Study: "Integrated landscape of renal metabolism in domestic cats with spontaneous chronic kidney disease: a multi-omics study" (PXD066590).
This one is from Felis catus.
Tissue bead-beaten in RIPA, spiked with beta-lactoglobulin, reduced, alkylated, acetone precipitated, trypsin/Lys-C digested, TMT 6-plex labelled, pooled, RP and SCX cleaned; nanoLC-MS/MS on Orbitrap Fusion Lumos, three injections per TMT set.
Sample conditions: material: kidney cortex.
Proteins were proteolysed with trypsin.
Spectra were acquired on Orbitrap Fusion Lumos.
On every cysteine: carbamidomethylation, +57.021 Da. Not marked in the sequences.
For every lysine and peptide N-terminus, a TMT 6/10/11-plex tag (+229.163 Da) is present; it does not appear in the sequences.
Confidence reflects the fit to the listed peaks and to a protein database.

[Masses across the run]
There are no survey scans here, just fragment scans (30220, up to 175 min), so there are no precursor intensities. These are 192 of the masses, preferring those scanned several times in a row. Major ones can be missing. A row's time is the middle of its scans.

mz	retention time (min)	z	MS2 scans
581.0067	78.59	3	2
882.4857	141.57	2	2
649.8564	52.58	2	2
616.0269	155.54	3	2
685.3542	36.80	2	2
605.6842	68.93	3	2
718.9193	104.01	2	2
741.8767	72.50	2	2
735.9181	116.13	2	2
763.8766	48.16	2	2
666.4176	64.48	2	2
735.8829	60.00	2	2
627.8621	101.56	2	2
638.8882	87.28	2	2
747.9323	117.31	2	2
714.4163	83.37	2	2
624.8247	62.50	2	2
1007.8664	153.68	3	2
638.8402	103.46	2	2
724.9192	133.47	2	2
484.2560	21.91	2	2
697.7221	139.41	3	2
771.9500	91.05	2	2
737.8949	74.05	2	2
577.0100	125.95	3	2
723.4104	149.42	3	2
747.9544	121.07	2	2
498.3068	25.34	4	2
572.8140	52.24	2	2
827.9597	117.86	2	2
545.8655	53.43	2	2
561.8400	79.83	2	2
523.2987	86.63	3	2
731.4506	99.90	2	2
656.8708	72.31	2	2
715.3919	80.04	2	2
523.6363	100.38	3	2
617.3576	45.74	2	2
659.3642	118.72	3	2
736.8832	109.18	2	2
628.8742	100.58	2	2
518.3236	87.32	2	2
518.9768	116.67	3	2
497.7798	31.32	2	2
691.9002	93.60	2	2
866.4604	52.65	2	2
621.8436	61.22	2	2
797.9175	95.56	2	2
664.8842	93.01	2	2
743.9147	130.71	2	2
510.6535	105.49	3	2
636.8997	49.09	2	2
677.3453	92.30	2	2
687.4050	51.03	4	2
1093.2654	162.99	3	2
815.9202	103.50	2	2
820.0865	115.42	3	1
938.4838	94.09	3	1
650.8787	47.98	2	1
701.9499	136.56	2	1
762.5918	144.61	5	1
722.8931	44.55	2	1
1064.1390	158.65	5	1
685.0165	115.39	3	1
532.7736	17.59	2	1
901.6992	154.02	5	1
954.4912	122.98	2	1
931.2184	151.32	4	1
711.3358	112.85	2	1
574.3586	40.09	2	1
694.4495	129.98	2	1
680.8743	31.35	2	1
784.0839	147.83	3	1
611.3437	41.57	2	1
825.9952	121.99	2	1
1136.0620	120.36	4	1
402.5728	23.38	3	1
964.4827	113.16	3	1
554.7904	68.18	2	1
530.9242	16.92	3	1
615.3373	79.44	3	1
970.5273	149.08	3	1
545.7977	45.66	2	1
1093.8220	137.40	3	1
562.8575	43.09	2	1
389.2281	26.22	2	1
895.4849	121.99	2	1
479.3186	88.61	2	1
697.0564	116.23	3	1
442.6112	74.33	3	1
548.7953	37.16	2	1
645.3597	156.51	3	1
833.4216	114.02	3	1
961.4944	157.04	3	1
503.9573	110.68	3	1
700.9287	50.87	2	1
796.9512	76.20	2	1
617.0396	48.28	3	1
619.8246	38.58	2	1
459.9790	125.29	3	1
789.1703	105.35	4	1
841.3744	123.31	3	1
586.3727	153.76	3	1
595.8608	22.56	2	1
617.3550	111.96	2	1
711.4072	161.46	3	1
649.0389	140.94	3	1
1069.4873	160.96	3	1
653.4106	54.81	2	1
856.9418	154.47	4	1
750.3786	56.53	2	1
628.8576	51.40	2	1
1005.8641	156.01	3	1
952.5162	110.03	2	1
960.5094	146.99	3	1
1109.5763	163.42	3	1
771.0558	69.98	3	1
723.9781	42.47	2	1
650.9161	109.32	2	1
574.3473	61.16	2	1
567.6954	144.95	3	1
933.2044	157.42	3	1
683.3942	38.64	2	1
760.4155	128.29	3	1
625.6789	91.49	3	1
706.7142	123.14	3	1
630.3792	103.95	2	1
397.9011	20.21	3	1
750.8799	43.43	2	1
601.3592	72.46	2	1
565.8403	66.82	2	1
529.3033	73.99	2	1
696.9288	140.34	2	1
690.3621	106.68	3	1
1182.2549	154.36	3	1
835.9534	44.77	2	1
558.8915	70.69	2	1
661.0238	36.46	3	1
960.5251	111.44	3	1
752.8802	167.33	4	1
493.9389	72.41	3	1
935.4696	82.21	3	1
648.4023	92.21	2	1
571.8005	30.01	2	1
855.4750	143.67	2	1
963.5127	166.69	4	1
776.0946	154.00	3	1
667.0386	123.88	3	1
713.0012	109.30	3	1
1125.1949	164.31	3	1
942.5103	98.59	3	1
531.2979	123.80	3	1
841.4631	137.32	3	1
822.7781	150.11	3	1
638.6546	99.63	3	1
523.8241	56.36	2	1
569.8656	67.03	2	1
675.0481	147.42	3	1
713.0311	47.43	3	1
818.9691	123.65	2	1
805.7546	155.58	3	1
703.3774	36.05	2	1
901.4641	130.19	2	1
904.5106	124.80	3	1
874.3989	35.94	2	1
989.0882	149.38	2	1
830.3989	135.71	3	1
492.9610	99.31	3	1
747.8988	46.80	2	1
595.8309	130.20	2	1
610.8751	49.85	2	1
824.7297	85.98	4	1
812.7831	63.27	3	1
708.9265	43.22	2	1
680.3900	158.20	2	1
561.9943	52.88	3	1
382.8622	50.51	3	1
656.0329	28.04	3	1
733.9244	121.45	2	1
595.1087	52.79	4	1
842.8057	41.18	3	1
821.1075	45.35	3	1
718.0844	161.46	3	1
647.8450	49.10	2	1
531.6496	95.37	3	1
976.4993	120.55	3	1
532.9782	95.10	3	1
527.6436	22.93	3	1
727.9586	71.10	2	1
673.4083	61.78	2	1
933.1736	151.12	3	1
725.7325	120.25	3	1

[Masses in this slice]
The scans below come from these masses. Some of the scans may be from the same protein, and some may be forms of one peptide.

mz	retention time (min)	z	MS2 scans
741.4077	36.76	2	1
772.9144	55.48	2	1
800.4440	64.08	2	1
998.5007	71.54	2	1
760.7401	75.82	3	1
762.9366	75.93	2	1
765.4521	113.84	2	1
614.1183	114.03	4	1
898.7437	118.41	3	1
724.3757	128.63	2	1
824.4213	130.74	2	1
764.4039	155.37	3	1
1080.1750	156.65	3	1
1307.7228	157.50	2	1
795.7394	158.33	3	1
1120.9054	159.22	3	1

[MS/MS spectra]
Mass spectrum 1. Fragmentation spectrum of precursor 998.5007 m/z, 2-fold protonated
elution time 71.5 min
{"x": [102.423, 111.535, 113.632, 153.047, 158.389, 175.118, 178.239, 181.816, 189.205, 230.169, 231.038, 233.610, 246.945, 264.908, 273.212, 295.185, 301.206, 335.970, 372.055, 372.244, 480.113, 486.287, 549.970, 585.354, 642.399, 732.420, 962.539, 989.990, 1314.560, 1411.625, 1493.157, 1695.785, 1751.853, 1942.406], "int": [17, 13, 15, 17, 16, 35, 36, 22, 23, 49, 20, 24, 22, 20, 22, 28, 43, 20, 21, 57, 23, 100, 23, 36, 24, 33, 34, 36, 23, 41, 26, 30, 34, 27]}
Fragment assignments: none
Shortlist: no reliable match

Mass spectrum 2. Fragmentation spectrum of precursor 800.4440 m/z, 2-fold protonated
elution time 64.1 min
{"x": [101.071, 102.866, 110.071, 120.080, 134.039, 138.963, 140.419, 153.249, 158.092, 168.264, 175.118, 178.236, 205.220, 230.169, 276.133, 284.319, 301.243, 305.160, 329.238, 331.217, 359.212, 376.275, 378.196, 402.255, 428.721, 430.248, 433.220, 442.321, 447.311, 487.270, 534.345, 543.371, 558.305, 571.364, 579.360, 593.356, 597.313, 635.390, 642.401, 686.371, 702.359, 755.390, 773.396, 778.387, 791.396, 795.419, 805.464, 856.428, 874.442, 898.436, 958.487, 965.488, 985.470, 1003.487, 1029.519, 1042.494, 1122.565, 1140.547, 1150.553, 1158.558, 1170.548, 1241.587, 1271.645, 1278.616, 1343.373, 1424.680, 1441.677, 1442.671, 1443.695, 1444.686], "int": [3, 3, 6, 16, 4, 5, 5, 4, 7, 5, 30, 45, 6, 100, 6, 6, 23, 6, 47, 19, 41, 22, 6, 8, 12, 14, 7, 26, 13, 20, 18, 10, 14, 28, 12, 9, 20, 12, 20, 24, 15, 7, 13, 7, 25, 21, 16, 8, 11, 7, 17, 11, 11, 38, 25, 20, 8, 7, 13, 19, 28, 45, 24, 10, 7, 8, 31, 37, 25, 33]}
Fragment assignments: 376.275 [y1] | 447.311 [y2] | 534.345 [y3] | 635.390 [y4] | 795.419 [y5] | 958.487 [y6] | 1029.519 [y7] | 1158.558 [y8] | 1271.645 [y9] | 329.238 [b1] | 442.321 [b2] | 571.364 [b3] | 642.401 [b4] | 805.464 [b5] | 965.488 [b6] | 778.387 [y5-NH3] | 1140.547 [y8-H2O] | 301.243 [a1] | 543.371 [a3] | 230.169 [intact tag]
Shortlist:
- VIEAYCTSAK - almost certain, 99%
From: Rho guanine nucleotide exchange factor 7 (ARHGEF7, A0ABI7WKF2)

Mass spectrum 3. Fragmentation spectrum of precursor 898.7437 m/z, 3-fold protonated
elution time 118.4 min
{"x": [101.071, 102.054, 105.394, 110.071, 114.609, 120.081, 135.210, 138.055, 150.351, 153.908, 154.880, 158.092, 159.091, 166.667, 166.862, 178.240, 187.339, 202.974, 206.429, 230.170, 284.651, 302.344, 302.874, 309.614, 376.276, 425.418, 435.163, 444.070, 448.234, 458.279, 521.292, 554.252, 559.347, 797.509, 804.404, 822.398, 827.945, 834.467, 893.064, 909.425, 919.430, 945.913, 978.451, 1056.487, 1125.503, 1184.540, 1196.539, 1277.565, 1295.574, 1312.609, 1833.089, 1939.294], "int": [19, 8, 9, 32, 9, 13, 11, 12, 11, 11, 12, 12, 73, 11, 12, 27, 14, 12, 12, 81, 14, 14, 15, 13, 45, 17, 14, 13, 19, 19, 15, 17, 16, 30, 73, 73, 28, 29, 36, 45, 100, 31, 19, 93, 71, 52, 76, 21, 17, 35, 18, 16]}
Fragment assignments: 448.234 [y3] | 804.404 [y6] | 919.430 [y7] | 1056.487 [y8] | 1184.540 [y9] | 1312.609 [y10] | 521.292 [b3] | 822.398 [b5] | 909.425 [b6] | 1125.503 [b8] | 1196.539 [b9] | 945.913 [b14(2+)] | 158.092 [y1-NH3] | 1295.574 [y10-NH3] | 978.451 [b7-H2O] | 893.064 [parent-NH3(3+)] | 101.071 [imm Q] | 102.054 [imm E] | 110.071 [imm H] | 120.081 [imm F] | 159.091 [imm W] | 230.170 [intact tag]
Shortlist:
- SFGWDSSEAWQQHDVQELCR - almost certain, 99%
From: Ubiquitin carboxyl-terminal hydrolase 47 (USP47, A0ABI7XNR2)

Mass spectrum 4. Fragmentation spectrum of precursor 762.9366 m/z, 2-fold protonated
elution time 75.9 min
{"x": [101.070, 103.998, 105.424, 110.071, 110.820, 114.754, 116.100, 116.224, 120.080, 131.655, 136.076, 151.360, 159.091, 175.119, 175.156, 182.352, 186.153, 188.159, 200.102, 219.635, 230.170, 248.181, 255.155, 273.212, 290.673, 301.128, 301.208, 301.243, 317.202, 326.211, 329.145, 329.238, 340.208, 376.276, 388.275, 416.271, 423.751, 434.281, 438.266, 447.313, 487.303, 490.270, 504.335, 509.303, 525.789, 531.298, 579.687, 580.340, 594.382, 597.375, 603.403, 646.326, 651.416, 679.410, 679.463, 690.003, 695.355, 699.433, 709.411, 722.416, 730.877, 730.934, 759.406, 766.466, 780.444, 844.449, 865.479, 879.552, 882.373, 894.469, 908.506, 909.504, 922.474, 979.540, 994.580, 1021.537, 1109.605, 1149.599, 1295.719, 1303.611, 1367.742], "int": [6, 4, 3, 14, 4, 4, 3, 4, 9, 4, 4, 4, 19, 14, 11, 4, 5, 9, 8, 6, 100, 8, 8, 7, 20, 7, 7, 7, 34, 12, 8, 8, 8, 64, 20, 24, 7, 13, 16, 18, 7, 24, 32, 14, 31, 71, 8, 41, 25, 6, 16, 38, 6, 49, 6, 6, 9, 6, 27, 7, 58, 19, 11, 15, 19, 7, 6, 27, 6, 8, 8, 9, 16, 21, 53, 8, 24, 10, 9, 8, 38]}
Fragment assignments: 376.276 [y1] | 504.335 [y2] | 603.403 [y3] | 766.466 [y4] | 879.552 [y5] | 994.580 [y6] | 1109.605 [y7] | 317.202 [b1] | 416.271 [b2] | 531.298 [b3] | 646.326 [b4] | 759.406 [b5] | 922.474 [b6] | 1021.537 [b7] | 1149.599 [b8] | 487.303 [y2-NH3] | 388.275 [a2] | 101.070 [imm Q] | 136.076 [imm Y] | 230.170 [intact tag]
Shortlist:
- SVN[Deamidated]DLYVQK - almost certain, 99%
From: Serpin domain-containing protein (SERPIND1, A0ABI8AET7)

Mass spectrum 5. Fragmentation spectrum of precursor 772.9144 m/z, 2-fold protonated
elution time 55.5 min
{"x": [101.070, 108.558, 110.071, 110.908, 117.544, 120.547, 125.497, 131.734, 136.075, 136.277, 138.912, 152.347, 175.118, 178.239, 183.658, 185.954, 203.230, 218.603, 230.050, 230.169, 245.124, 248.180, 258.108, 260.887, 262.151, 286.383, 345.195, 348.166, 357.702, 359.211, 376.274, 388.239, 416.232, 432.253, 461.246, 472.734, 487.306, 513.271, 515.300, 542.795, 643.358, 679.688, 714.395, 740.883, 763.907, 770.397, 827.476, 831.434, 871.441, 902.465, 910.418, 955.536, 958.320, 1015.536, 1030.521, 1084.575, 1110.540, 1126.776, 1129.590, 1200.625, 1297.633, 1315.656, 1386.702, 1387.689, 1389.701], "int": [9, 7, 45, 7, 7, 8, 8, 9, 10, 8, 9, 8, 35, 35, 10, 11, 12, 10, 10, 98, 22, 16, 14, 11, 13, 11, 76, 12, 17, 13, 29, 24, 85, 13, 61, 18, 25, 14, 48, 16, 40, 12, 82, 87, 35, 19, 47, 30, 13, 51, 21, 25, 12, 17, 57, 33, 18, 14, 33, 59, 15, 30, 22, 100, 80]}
Fragment assignments: 175.118 [y1] | 262.151 [y2] | 461.246 [y4] | 831.434 [y7] | 902.465 [y8] | 1030.521 [y9] | 1129.590 [y10] | 1200.625 [y11] | 345.195 [b1] | 416.232 [b2] | 515.300 [b3] | 643.358 [b4] | 714.395 [b5] | 827.476 [b6] | 955.536 [b7] | 1084.575 [b8] | 245.124 [y2-NH3] | 388.239 [a2] | 487.306 [a3] | 763.907 [parent-H2O(2+)] | 258.108 [QE internal] | 101.070 [imm Q] | 230.169 [intact tag]
Shortlist:
- DAVQALQEAQSR - almost certain, 99%
From: C-type lectin domain-containing protein (CLEC11A, A0ABI8AKB1)
Apparently also in the isolation window: EWPQTHQASISYTGPTER [z=3] - 770.397 [b4] | 871.441 [b5] | 910.418 [y8] | 1110.540 [y10]

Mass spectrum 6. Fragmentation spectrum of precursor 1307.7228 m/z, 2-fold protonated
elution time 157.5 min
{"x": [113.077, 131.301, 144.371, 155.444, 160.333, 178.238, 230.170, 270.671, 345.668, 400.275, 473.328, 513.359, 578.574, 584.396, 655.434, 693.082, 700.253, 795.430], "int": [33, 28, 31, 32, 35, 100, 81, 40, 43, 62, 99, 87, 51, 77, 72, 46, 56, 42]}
Fragment assignments: 400.275 [b2] | 513.359 [b3] | 584.396 [b4] | 655.434 [b5] | 230.170 [intact tag]
Shortlist:
- VAIAALEVLEEENLAENAEK with an M+1 precursor - about even, 50%
From: Ornithine aminotransferase (OAT, A0ABI7WPF8), if the peptide is right

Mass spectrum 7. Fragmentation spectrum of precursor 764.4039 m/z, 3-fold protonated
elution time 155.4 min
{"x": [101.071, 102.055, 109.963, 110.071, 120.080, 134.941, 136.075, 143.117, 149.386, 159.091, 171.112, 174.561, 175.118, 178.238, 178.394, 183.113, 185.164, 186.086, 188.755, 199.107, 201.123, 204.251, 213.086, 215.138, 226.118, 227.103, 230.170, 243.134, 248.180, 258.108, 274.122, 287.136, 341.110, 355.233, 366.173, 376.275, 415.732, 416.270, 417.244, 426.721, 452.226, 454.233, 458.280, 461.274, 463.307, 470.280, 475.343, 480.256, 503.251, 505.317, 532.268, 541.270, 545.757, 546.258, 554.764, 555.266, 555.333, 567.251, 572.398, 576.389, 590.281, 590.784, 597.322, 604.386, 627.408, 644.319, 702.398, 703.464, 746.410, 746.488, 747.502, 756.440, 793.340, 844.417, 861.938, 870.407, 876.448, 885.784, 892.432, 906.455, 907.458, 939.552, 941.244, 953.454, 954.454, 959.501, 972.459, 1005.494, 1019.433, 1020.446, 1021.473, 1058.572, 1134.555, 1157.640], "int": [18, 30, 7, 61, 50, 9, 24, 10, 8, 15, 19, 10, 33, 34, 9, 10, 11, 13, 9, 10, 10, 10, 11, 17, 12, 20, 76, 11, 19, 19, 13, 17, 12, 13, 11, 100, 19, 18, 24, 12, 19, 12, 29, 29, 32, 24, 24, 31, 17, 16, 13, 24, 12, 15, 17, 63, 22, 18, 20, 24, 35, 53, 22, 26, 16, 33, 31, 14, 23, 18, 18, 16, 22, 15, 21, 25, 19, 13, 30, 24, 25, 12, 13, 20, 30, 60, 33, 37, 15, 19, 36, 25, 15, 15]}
Fragment assignments: 175.118 [y1] | 417.244 [y3] | 532.268 [y4] | 892.432 [y8] | 1021.473 [y9] | 1134.555 [y10] | 458.280 [b2] | 555.333 [b3] | 702.398 [b4] | 959.501 [b6] | 1058.572 [b7] | 1157.640 [b8] | 101.071 [imm Q] | 102.055 [imm E] | 120.080 [imm F] | 230.170 [intact tag]
Shortlist:
- LDPFQEVVLESSSVDELR - almost certain, 99%
From: Ubiquitin carboxyl-terminal hydrolase 47 (USP47, A0ABI7XNR2)

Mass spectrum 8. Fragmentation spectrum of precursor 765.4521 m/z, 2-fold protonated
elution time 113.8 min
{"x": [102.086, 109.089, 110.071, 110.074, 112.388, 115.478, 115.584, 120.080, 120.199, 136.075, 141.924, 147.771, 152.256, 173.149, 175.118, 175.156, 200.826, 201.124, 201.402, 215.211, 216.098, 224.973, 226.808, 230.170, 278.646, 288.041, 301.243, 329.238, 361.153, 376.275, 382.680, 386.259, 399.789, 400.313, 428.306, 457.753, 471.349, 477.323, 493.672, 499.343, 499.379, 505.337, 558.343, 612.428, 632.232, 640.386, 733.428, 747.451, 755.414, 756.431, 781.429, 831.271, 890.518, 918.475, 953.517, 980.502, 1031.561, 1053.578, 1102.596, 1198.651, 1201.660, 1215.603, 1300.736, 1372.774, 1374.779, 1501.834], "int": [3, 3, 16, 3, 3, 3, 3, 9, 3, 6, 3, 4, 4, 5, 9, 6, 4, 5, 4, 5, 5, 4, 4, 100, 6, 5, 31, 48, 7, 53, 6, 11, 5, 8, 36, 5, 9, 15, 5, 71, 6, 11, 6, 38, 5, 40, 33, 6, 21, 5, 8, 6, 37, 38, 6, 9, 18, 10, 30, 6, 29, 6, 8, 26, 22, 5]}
Fragment assignments: 376.275 [y1] | 477.323 [y2] | 640.386 [y3] | 755.414 [y4] | 918.475 [y5] | 1031.561 [y6] | 1102.596 [y7] | 1201.660 [y8] | 329.238 [b1] | 428.306 [b2] | 499.343 [b3] | 612.428 [b4] | 890.518 [b6] | 1053.578 [b7] | 301.243 [a1] | 400.313 [a2] | 471.349 [a3] | 136.075 [imm Y] | 230.170 [intact tag]
Shortlist:
- VVAIYDYTK - almost certain, 99%
From: Abl interactor 1 (ABI1, A0ABI7YS12)

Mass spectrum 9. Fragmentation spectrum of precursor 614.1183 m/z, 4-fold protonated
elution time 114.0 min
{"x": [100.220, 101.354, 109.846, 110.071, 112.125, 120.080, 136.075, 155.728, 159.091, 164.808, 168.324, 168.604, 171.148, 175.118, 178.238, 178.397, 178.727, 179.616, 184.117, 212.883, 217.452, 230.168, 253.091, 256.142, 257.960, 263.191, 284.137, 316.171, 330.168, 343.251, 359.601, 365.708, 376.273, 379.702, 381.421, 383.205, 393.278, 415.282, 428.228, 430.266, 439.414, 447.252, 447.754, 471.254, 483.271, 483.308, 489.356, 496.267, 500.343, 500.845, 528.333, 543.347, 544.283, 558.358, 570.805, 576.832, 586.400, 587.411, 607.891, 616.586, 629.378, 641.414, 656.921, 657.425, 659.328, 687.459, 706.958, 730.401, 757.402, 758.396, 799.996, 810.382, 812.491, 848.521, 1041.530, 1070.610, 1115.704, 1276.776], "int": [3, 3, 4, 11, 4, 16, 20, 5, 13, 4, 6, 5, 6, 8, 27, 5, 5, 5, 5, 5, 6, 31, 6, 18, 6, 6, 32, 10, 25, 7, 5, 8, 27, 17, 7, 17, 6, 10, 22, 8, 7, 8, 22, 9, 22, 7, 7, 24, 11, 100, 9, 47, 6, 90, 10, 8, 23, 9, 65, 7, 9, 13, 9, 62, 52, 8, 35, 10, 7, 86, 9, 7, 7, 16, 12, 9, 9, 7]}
Fragment assignments: 376.273 [y1] | 489.356 [y2] | 500.845 [y5(2+)] | 1115.704 [y6] | 558.358 [y6(2+)] | 607.891 [y7(2+)] | 657.425 [y8(2+)] | 706.958 [y9(2+)] | 799.996 [y10(2+)] | 848.521 [y11(2+)] | 184.117 [b1(2+)] | 496.267 [b2] | 659.328 [b3] | 330.168 [b3(2+)] | 758.396 [b4] | 379.702 [b4(2+)] | 428.228 [b5(2+)] | 1041.530 [b6] | 570.805 [b7(2+)] | 730.401 [a4] | 256.142 [PW-CO internal] | 284.137 [PW internal] | 383.205 [VPW internal] | 415.282 [GK internal] | 629.378 [VN[Deamidated]GK internal] | 110.071 [imm H] | 136.075 [imm Y] | 159.091 [imm W] | 230.168 [intact tag]
Shortlist:
- HEYVPWVVVN[Deamidated]GKPLK - almost certain, 99%
From: Gamma-interferon-inducible lysosomal thiol reductase (IFI30, A0ABI8AEH2)

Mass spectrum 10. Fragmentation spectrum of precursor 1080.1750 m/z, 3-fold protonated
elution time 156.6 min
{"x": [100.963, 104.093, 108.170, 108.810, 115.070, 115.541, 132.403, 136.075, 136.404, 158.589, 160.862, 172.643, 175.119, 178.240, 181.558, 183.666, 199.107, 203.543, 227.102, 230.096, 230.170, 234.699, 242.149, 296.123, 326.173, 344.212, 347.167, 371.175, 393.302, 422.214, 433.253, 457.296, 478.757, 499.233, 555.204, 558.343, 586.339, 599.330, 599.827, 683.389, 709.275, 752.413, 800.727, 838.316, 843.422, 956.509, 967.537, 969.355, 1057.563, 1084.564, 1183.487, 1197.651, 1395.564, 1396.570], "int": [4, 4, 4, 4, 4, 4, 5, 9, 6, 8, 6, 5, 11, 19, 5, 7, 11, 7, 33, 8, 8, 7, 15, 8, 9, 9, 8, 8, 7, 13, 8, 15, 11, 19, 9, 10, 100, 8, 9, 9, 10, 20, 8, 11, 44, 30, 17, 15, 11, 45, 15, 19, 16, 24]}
Fragment assignments: 175.119 [y1] | 347.167 [y3] | 709.275 [y6] | 838.316 [y7] | 969.355 [y8] | 1183.487 [y10] | 1395.564 [y12] | 344.212 [b1] | 457.296 [b2] | 586.339 [b3] | 683.389 [b4] | 843.422 [b5] | 956.509 [b6] | 1084.564 [b7] | 1197.651 [b8] | 558.343 [a3] | 199.107 [EP-CO internal] | 227.102 [EP internal] | 242.149 [LQ internal] | 326.173 [PEV internal] | 371.175 [PCL internal] | 499.233 [PCLQ internal] | 136.075 [imm Y] | 230.170 [intact tag] | 1396.570 [y12 isotope]
Shortlist:
- NLEPCLQIYAPEVSPDTIMECAMGDR - almost certain, 99%
From: Gamma-interferon-inducible lysosomal thiol reductase (IFI30, A0ABI8AEH2)

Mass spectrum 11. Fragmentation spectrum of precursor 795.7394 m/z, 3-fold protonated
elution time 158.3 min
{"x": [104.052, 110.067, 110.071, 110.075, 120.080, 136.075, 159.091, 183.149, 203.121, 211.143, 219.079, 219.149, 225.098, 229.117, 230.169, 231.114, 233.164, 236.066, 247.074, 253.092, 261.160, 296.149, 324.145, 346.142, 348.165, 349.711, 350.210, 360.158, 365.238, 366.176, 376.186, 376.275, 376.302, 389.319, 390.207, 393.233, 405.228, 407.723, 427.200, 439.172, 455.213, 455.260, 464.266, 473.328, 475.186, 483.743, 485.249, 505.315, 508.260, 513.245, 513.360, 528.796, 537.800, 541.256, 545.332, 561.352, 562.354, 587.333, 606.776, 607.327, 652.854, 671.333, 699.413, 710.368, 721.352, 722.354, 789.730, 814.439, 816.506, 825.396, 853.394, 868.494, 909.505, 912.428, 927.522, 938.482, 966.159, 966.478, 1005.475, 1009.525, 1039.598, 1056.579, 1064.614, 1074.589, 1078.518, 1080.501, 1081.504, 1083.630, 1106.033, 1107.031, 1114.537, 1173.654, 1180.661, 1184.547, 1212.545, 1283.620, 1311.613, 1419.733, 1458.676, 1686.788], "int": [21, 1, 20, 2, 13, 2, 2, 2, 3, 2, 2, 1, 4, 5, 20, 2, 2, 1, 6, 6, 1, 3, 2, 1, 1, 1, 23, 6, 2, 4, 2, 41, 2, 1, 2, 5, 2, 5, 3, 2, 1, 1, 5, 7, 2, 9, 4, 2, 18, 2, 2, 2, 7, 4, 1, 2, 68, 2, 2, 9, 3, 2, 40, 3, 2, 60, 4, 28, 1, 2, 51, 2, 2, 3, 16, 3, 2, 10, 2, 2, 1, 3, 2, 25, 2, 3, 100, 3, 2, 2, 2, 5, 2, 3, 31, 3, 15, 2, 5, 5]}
Fragment assignments: 376.275 [y1] | 562.354 [y2] | 699.413 [y3] | 350.210 [y3(2+)] | 814.439 [y4] | 407.723 [y4(2+)] | 927.522 [y5] | 464.266 [y5(2+)] | 1074.589 [y6] | 537.800 [y6(2+)] | 1173.654 [y7] | 587.333 [y7(2+)] | 652.854 [y8(2+)] | 1419.733 [y9] | 710.368 [y9(2+)] | 393.233 [b1] | 508.260 [b2] | 607.327 [b3] | 722.354 [b4] | 853.394 [b5] | 966.478 [b6] | 1081.504 [b7] | 1212.545 [b8] | 1311.613 [b9] | 1458.676 [b10] | 1686.788 [b12] | 912.428 [b13(2+)] | 1005.475 [b14(2+)] | 545.332 [y2-NH3] | 909.505 [y5-H2O] | 455.260 [y5-H2O(2+)] | 1056.579 [y6-H2O] | 528.796 [y6-H2O(2+)] | 365.238 [a1] | 825.396 [a5] | 938.482 [a6] | 1184.547 [a8] | 1283.620 [a9] | 789.730 [parent-H2O(3+)] | 203.121 [MV-CO internal] | 219.079 [DM-CO internal] | 225.098 [DH-CO internal] | 229.117 [LD internal] | 231.114 [MV internal] | 233.164 [FL-CO internal] | 247.074 [DM internal] | 253.092 [DH internal] | 261.160 [FL internal] | 296.149 [HW-CO internal] | 324.145 [HW internal] | 346.142 [VDM internal] | 360.158 [DML internal] | 366.176 [LDH internal] | 376.186 [FLD internal] | 439.172 [DHW internal] | 475.186 [DMLD internal] | 513.245 [FLDH internal] | 104.052 [imm M] | 110.071 [imm H] | 120.080 [imm F] | 136.075 [imm Y] | 159.091 [imm W] | 230.169 [intact tag]
Shortlist:
- YDVDMLDMVFLDHWK - almost certain, 99%
From: Catechol O-methyltransferase (COMT, A0ABI7ZH93)

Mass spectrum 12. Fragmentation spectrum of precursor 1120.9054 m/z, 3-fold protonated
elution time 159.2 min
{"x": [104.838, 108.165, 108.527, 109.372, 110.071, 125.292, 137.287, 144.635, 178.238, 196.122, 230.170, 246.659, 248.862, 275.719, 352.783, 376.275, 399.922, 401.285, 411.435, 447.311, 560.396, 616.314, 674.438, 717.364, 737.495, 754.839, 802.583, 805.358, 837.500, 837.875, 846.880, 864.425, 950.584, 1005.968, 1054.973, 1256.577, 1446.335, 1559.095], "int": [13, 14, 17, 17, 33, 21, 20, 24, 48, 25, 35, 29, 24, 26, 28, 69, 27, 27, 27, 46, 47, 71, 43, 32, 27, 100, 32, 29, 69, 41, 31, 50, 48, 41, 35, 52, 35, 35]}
Fragment assignments: 376.275 [y1] | 447.311 [y2] | 560.396 [y3] | 674.438 [y4] | 837.500 [y5] | 950.584 [y6] | 616.314 [b4] | 717.364 [b5] | 864.425 [b6] | 1256.577 [b10] | 754.839 [b12(2+)] | 805.358 [b13(2+)] | 846.880 [b14-H2O(2+)] | 110.071 [imm H] | 230.170 [intact tag]
Shortlist:
- AEADTFMFGGHDTTASGLSWVLYNLAK - highly likely, 90%
From: Cytochrome P450 family 4 subfamily F member 3 (CYP4F3, A0ABI8AG90)

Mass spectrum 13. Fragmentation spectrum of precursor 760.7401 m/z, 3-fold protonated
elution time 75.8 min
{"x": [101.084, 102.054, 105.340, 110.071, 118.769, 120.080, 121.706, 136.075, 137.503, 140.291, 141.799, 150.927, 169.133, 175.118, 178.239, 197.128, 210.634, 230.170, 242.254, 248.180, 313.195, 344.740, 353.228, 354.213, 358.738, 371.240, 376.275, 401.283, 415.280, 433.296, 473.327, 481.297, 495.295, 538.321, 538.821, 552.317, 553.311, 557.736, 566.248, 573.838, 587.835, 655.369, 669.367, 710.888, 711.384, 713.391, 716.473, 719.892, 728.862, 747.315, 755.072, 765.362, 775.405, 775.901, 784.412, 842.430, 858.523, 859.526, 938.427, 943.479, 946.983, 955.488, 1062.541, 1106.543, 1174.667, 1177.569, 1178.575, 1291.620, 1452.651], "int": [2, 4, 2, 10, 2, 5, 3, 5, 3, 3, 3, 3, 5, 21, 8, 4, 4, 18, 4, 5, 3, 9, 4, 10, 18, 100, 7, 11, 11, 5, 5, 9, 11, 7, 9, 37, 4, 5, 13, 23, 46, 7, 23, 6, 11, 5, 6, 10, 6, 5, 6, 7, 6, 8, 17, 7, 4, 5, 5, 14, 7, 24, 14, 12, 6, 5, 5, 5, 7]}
Fragment assignments: 175.118 [y1] | 371.240 [y3] | 713.391 [y6] | 842.430 [y7] | 943.479 [y8] | 1106.543 [y9] | 1291.620 [y11] | 716.473 [b2] | 358.738 [b2(2+)] | 415.280 [b3(2+)] | 495.295 [b4(2+)] | 552.317 [b5(2+)] | 1174.667 [b6] | 587.835 [b6(2+)] | 669.367 [b7(2+)] | 719.892 [b8(2+)] | 784.412 [b9(2+)] | 955.488 [b12(2+)] | 353.228 [y3-H2O] | 354.213 [y3-NH3] | 710.888 [b8-H2O(2+)] | 711.384 [b8-NH3(2+)] | 775.405 [b9-H2O(2+)] | 775.901 [b9-NH3(2+)] | 946.983 [b12-NH3(2+)] | 169.133 [PV-CO internal] | 197.128 [PV internal] | 102.054 [imm E] | 136.075 [imm Y] | 230.170 [intact tag]
Shortlist:
- KEICNAYTELNDPVR - almost certain, 99%
From: Lysine--tRNA ligase (KARS1, A0ABI7W7T6)

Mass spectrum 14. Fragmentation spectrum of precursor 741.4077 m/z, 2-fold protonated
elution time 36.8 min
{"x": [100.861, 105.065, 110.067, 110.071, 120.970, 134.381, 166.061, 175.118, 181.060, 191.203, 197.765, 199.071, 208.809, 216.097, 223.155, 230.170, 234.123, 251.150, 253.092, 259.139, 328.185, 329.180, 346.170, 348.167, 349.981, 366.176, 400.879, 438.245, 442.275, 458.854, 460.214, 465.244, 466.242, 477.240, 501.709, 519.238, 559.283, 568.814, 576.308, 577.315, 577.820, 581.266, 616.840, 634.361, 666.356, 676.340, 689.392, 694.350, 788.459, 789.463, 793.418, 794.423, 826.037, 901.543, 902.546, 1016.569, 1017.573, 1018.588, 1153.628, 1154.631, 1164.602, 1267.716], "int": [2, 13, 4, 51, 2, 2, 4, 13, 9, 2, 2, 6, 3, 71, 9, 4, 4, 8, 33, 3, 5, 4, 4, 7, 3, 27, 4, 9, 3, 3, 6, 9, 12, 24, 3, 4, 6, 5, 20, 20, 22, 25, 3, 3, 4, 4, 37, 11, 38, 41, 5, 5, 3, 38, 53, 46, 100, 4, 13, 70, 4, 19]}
Fragment assignments: 175.118 [y1] | 581.266 [y5] | 694.350 [y6] | 793.418 [y7] | 689.392 [b4] | 788.459 [b5] | 901.543 [b6] | 676.340 [y6-H2O] | 230.170 [intact tag] | 794.423 [y7 isotope]
Shortlist:
- MATRVLTM[Oxidation]SAR - less likely, 30%
From: C2H2-type domain-containing protein (KLF5, A0ABI7VZJ0), if the peptide is right

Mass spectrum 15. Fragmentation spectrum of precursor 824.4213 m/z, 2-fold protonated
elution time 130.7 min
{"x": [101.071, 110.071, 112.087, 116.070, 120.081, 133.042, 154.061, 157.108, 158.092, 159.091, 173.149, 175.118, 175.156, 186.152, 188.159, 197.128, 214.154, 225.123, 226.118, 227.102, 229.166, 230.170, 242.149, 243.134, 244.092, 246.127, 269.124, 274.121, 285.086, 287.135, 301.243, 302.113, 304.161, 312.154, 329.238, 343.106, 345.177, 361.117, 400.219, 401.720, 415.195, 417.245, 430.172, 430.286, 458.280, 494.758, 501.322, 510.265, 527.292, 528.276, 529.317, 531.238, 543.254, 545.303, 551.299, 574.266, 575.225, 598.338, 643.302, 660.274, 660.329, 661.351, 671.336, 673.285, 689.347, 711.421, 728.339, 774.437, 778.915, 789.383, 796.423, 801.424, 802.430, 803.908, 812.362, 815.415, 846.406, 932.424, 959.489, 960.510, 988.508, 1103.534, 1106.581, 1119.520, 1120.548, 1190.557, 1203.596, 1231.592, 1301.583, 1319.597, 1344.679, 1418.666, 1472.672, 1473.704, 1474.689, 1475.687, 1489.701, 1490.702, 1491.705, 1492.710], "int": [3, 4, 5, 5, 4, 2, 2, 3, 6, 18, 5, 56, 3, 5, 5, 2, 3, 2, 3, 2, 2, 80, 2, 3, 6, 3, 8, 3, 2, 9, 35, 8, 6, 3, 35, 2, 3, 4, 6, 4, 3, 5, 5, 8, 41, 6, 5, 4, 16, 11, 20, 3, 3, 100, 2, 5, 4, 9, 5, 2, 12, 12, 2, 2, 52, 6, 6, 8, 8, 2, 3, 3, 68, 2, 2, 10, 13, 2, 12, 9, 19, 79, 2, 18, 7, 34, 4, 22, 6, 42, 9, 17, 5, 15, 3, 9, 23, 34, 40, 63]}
Fragment assignments: 175.118 [y1] | 304.161 [y2] | 417.245 [y3] | 545.303 [y4] | 660.329 [y5] | 846.406 [y6] | 959.489 [y7] | 1119.520 [y8] | 1190.557 [y9] | 1319.597 [y10] | 329.238 [b1] | 458.280 [b2] | 529.317 [b3] | 689.347 [b4] | 802.430 [b5] | 988.508 [b6] | 1103.534 [b7] | 1231.592 [b8] | 1344.679 [b9] | 157.108 [y1-H2O] | 158.092 [y1-NH3] | 287.135 [y2-NH3] | 400.219 [y3-NH3] | 527.292 [y4-H2O] | 528.276 [y4-NH3] | 643.302 [y5-NH3] | 415.195 [y6-NH3(2+)] | 1301.583 [y10-H2O] | 671.336 [b4-H2O] | 301.243 [a1] | 430.286 [a2] | 501.322 [a3] | 661.351 [a4] | 774.437 [a5] | 960.510 [a6] | 1203.596 [a8] | 815.415 [parent-H2O(2+)] | 214.154 [QL-CO internal] | 225.123 [LE-H2O internal] | 242.149 [QL internal] | 243.134 [LE internal] | 244.092 [DQ internal] | 246.127 [CL-CO internal] | 274.121 [CL internal] | 302.113 [WD internal] | 343.106 [EAC-H2O internal] | 361.117 [EAC internal] | 430.172 [WDQ internal] | 531.238 [ACLW internal] | 543.254 [LWDQ internal] | 575.225 [CLWD internal] | 101.071 [imm Q] | 112.087 [imm R-NH3] | 133.042 [imm C(cam)] | 159.091 [imm W] | 230.170 [intact tag]
Shortlist:
- VEACLWDQLER - almost certain, 99%
From: Gamma-interferon-inducible lysosomal thiol reductase (IFI30, A0ABI8AEH2)

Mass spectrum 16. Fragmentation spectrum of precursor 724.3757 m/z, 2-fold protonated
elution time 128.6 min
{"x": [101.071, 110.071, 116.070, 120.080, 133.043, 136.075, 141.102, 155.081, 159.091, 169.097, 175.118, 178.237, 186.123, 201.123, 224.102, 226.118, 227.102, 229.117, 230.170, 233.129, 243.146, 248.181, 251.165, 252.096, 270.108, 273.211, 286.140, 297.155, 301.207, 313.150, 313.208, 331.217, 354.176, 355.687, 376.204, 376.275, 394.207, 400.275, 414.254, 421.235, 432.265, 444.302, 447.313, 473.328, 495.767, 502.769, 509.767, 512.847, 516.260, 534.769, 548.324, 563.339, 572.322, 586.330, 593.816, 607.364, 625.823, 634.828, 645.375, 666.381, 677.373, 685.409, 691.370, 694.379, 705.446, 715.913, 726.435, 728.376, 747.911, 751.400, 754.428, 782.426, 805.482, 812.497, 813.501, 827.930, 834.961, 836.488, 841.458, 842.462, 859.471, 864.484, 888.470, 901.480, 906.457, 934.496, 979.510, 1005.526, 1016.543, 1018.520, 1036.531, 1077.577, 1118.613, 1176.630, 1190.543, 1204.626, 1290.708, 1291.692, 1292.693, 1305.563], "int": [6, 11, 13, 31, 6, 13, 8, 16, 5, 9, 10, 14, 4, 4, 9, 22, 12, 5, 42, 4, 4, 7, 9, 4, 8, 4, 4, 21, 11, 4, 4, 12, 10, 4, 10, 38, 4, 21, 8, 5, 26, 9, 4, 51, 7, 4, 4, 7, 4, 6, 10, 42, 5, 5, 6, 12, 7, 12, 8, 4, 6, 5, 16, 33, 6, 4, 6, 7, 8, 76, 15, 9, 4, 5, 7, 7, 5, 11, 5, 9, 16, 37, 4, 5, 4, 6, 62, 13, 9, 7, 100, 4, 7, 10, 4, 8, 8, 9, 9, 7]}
Fragment assignments: 116.070 [y1] | 301.207 [b1] | 400.275 [b2] | 563.339 [b3] | 694.379 [b4] | 751.400 [b5] | 864.484 [b6] | 979.510 [b7] | 1036.531 [b8] | 1204.626 [b10] | 226.118 [y2-H2O] | 227.102 [y2-NH3] | 297.155 [y3-H2O] | 394.207 [y4-H2O] | 1018.520 [b8-H2O] | 273.211 [a1] | 666.381 [a4] | 836.488 [a6] | 1176.630 [a10] | 270.108 [DGP internal] | 286.140 [GLD internal] | 354.176 [GPAQ internal] | 101.071 [imm Q] | 136.075 [imm Y] | 230.170 [intact tag]
Shortlist:
- AVYMGLDGPAQP - almost certain, 99%
From: Catechol O-methyltransferase (COMT, A0ABI7ZH93)

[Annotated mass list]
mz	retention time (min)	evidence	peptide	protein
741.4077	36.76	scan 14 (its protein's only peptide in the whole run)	MATRVLTM[Oxidation]SAR (only a guess)	KLF5, if the peptide is right (rests on one peptide)
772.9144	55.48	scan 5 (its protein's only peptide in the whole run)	DAVQALQEAQSR	CLEC11A (rests on one peptide)
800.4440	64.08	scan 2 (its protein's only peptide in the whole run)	VIEAYCTSAK	ARHGEF7 (rests on one peptide)
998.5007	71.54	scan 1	no label	-
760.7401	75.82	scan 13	KEICNAYTELNDPVR	KARS1
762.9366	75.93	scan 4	SVN[Deamidated]DLYVQK	SERPIND1
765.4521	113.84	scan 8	VVAIYDYTK	ABI1
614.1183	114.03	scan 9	HEYVPWVVVN[Deamidated]GKPLK	IFI30
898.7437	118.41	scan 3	SFGWDSSEAWQQHDVQELCR	USP47
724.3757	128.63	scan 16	AVYMGLDGPAQP	COMT
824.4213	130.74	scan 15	VEACLWDQLER	IFI30
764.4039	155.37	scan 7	LDPFQEVVLESSSVDELR	USP47
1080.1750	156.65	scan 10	NLEPCLQIYAPEVSPDTIMECAMGDR	IFI30
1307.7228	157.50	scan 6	VAIAALEVLEEENLAENAEK with an M+1 precursor (only a guess)	OAT, if the peptide is right
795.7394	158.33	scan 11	YDVDMLDMVFLDHWK	COMT
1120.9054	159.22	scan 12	AEADTFMFGGHDTTASGLSWVLYNLAK	CYP4F3

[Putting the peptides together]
- Scans 3 and 7: 2 peptides of Ubiquitin carboxyl-terminal hydrolase 47 (USP47, A0ABI7XNR2). These scans cover residues 259-278 and 1240-1257 of its 1376 residues.
- Scans 9, 10 and 15: 3 peptides of Gamma-interferon-inducible lysosomal thiol reductase (IFI30, A0ABI8AEH2). These scans cover residues 127-137, 156-181 and 200-214 of its 248 residues.
- Scans 11 and 16: 2 peptides of Catechol O-methyltransferase (COMT, A0ABI7ZH93). These scans cover residues 177-191 and 257-268 of its 268 residues.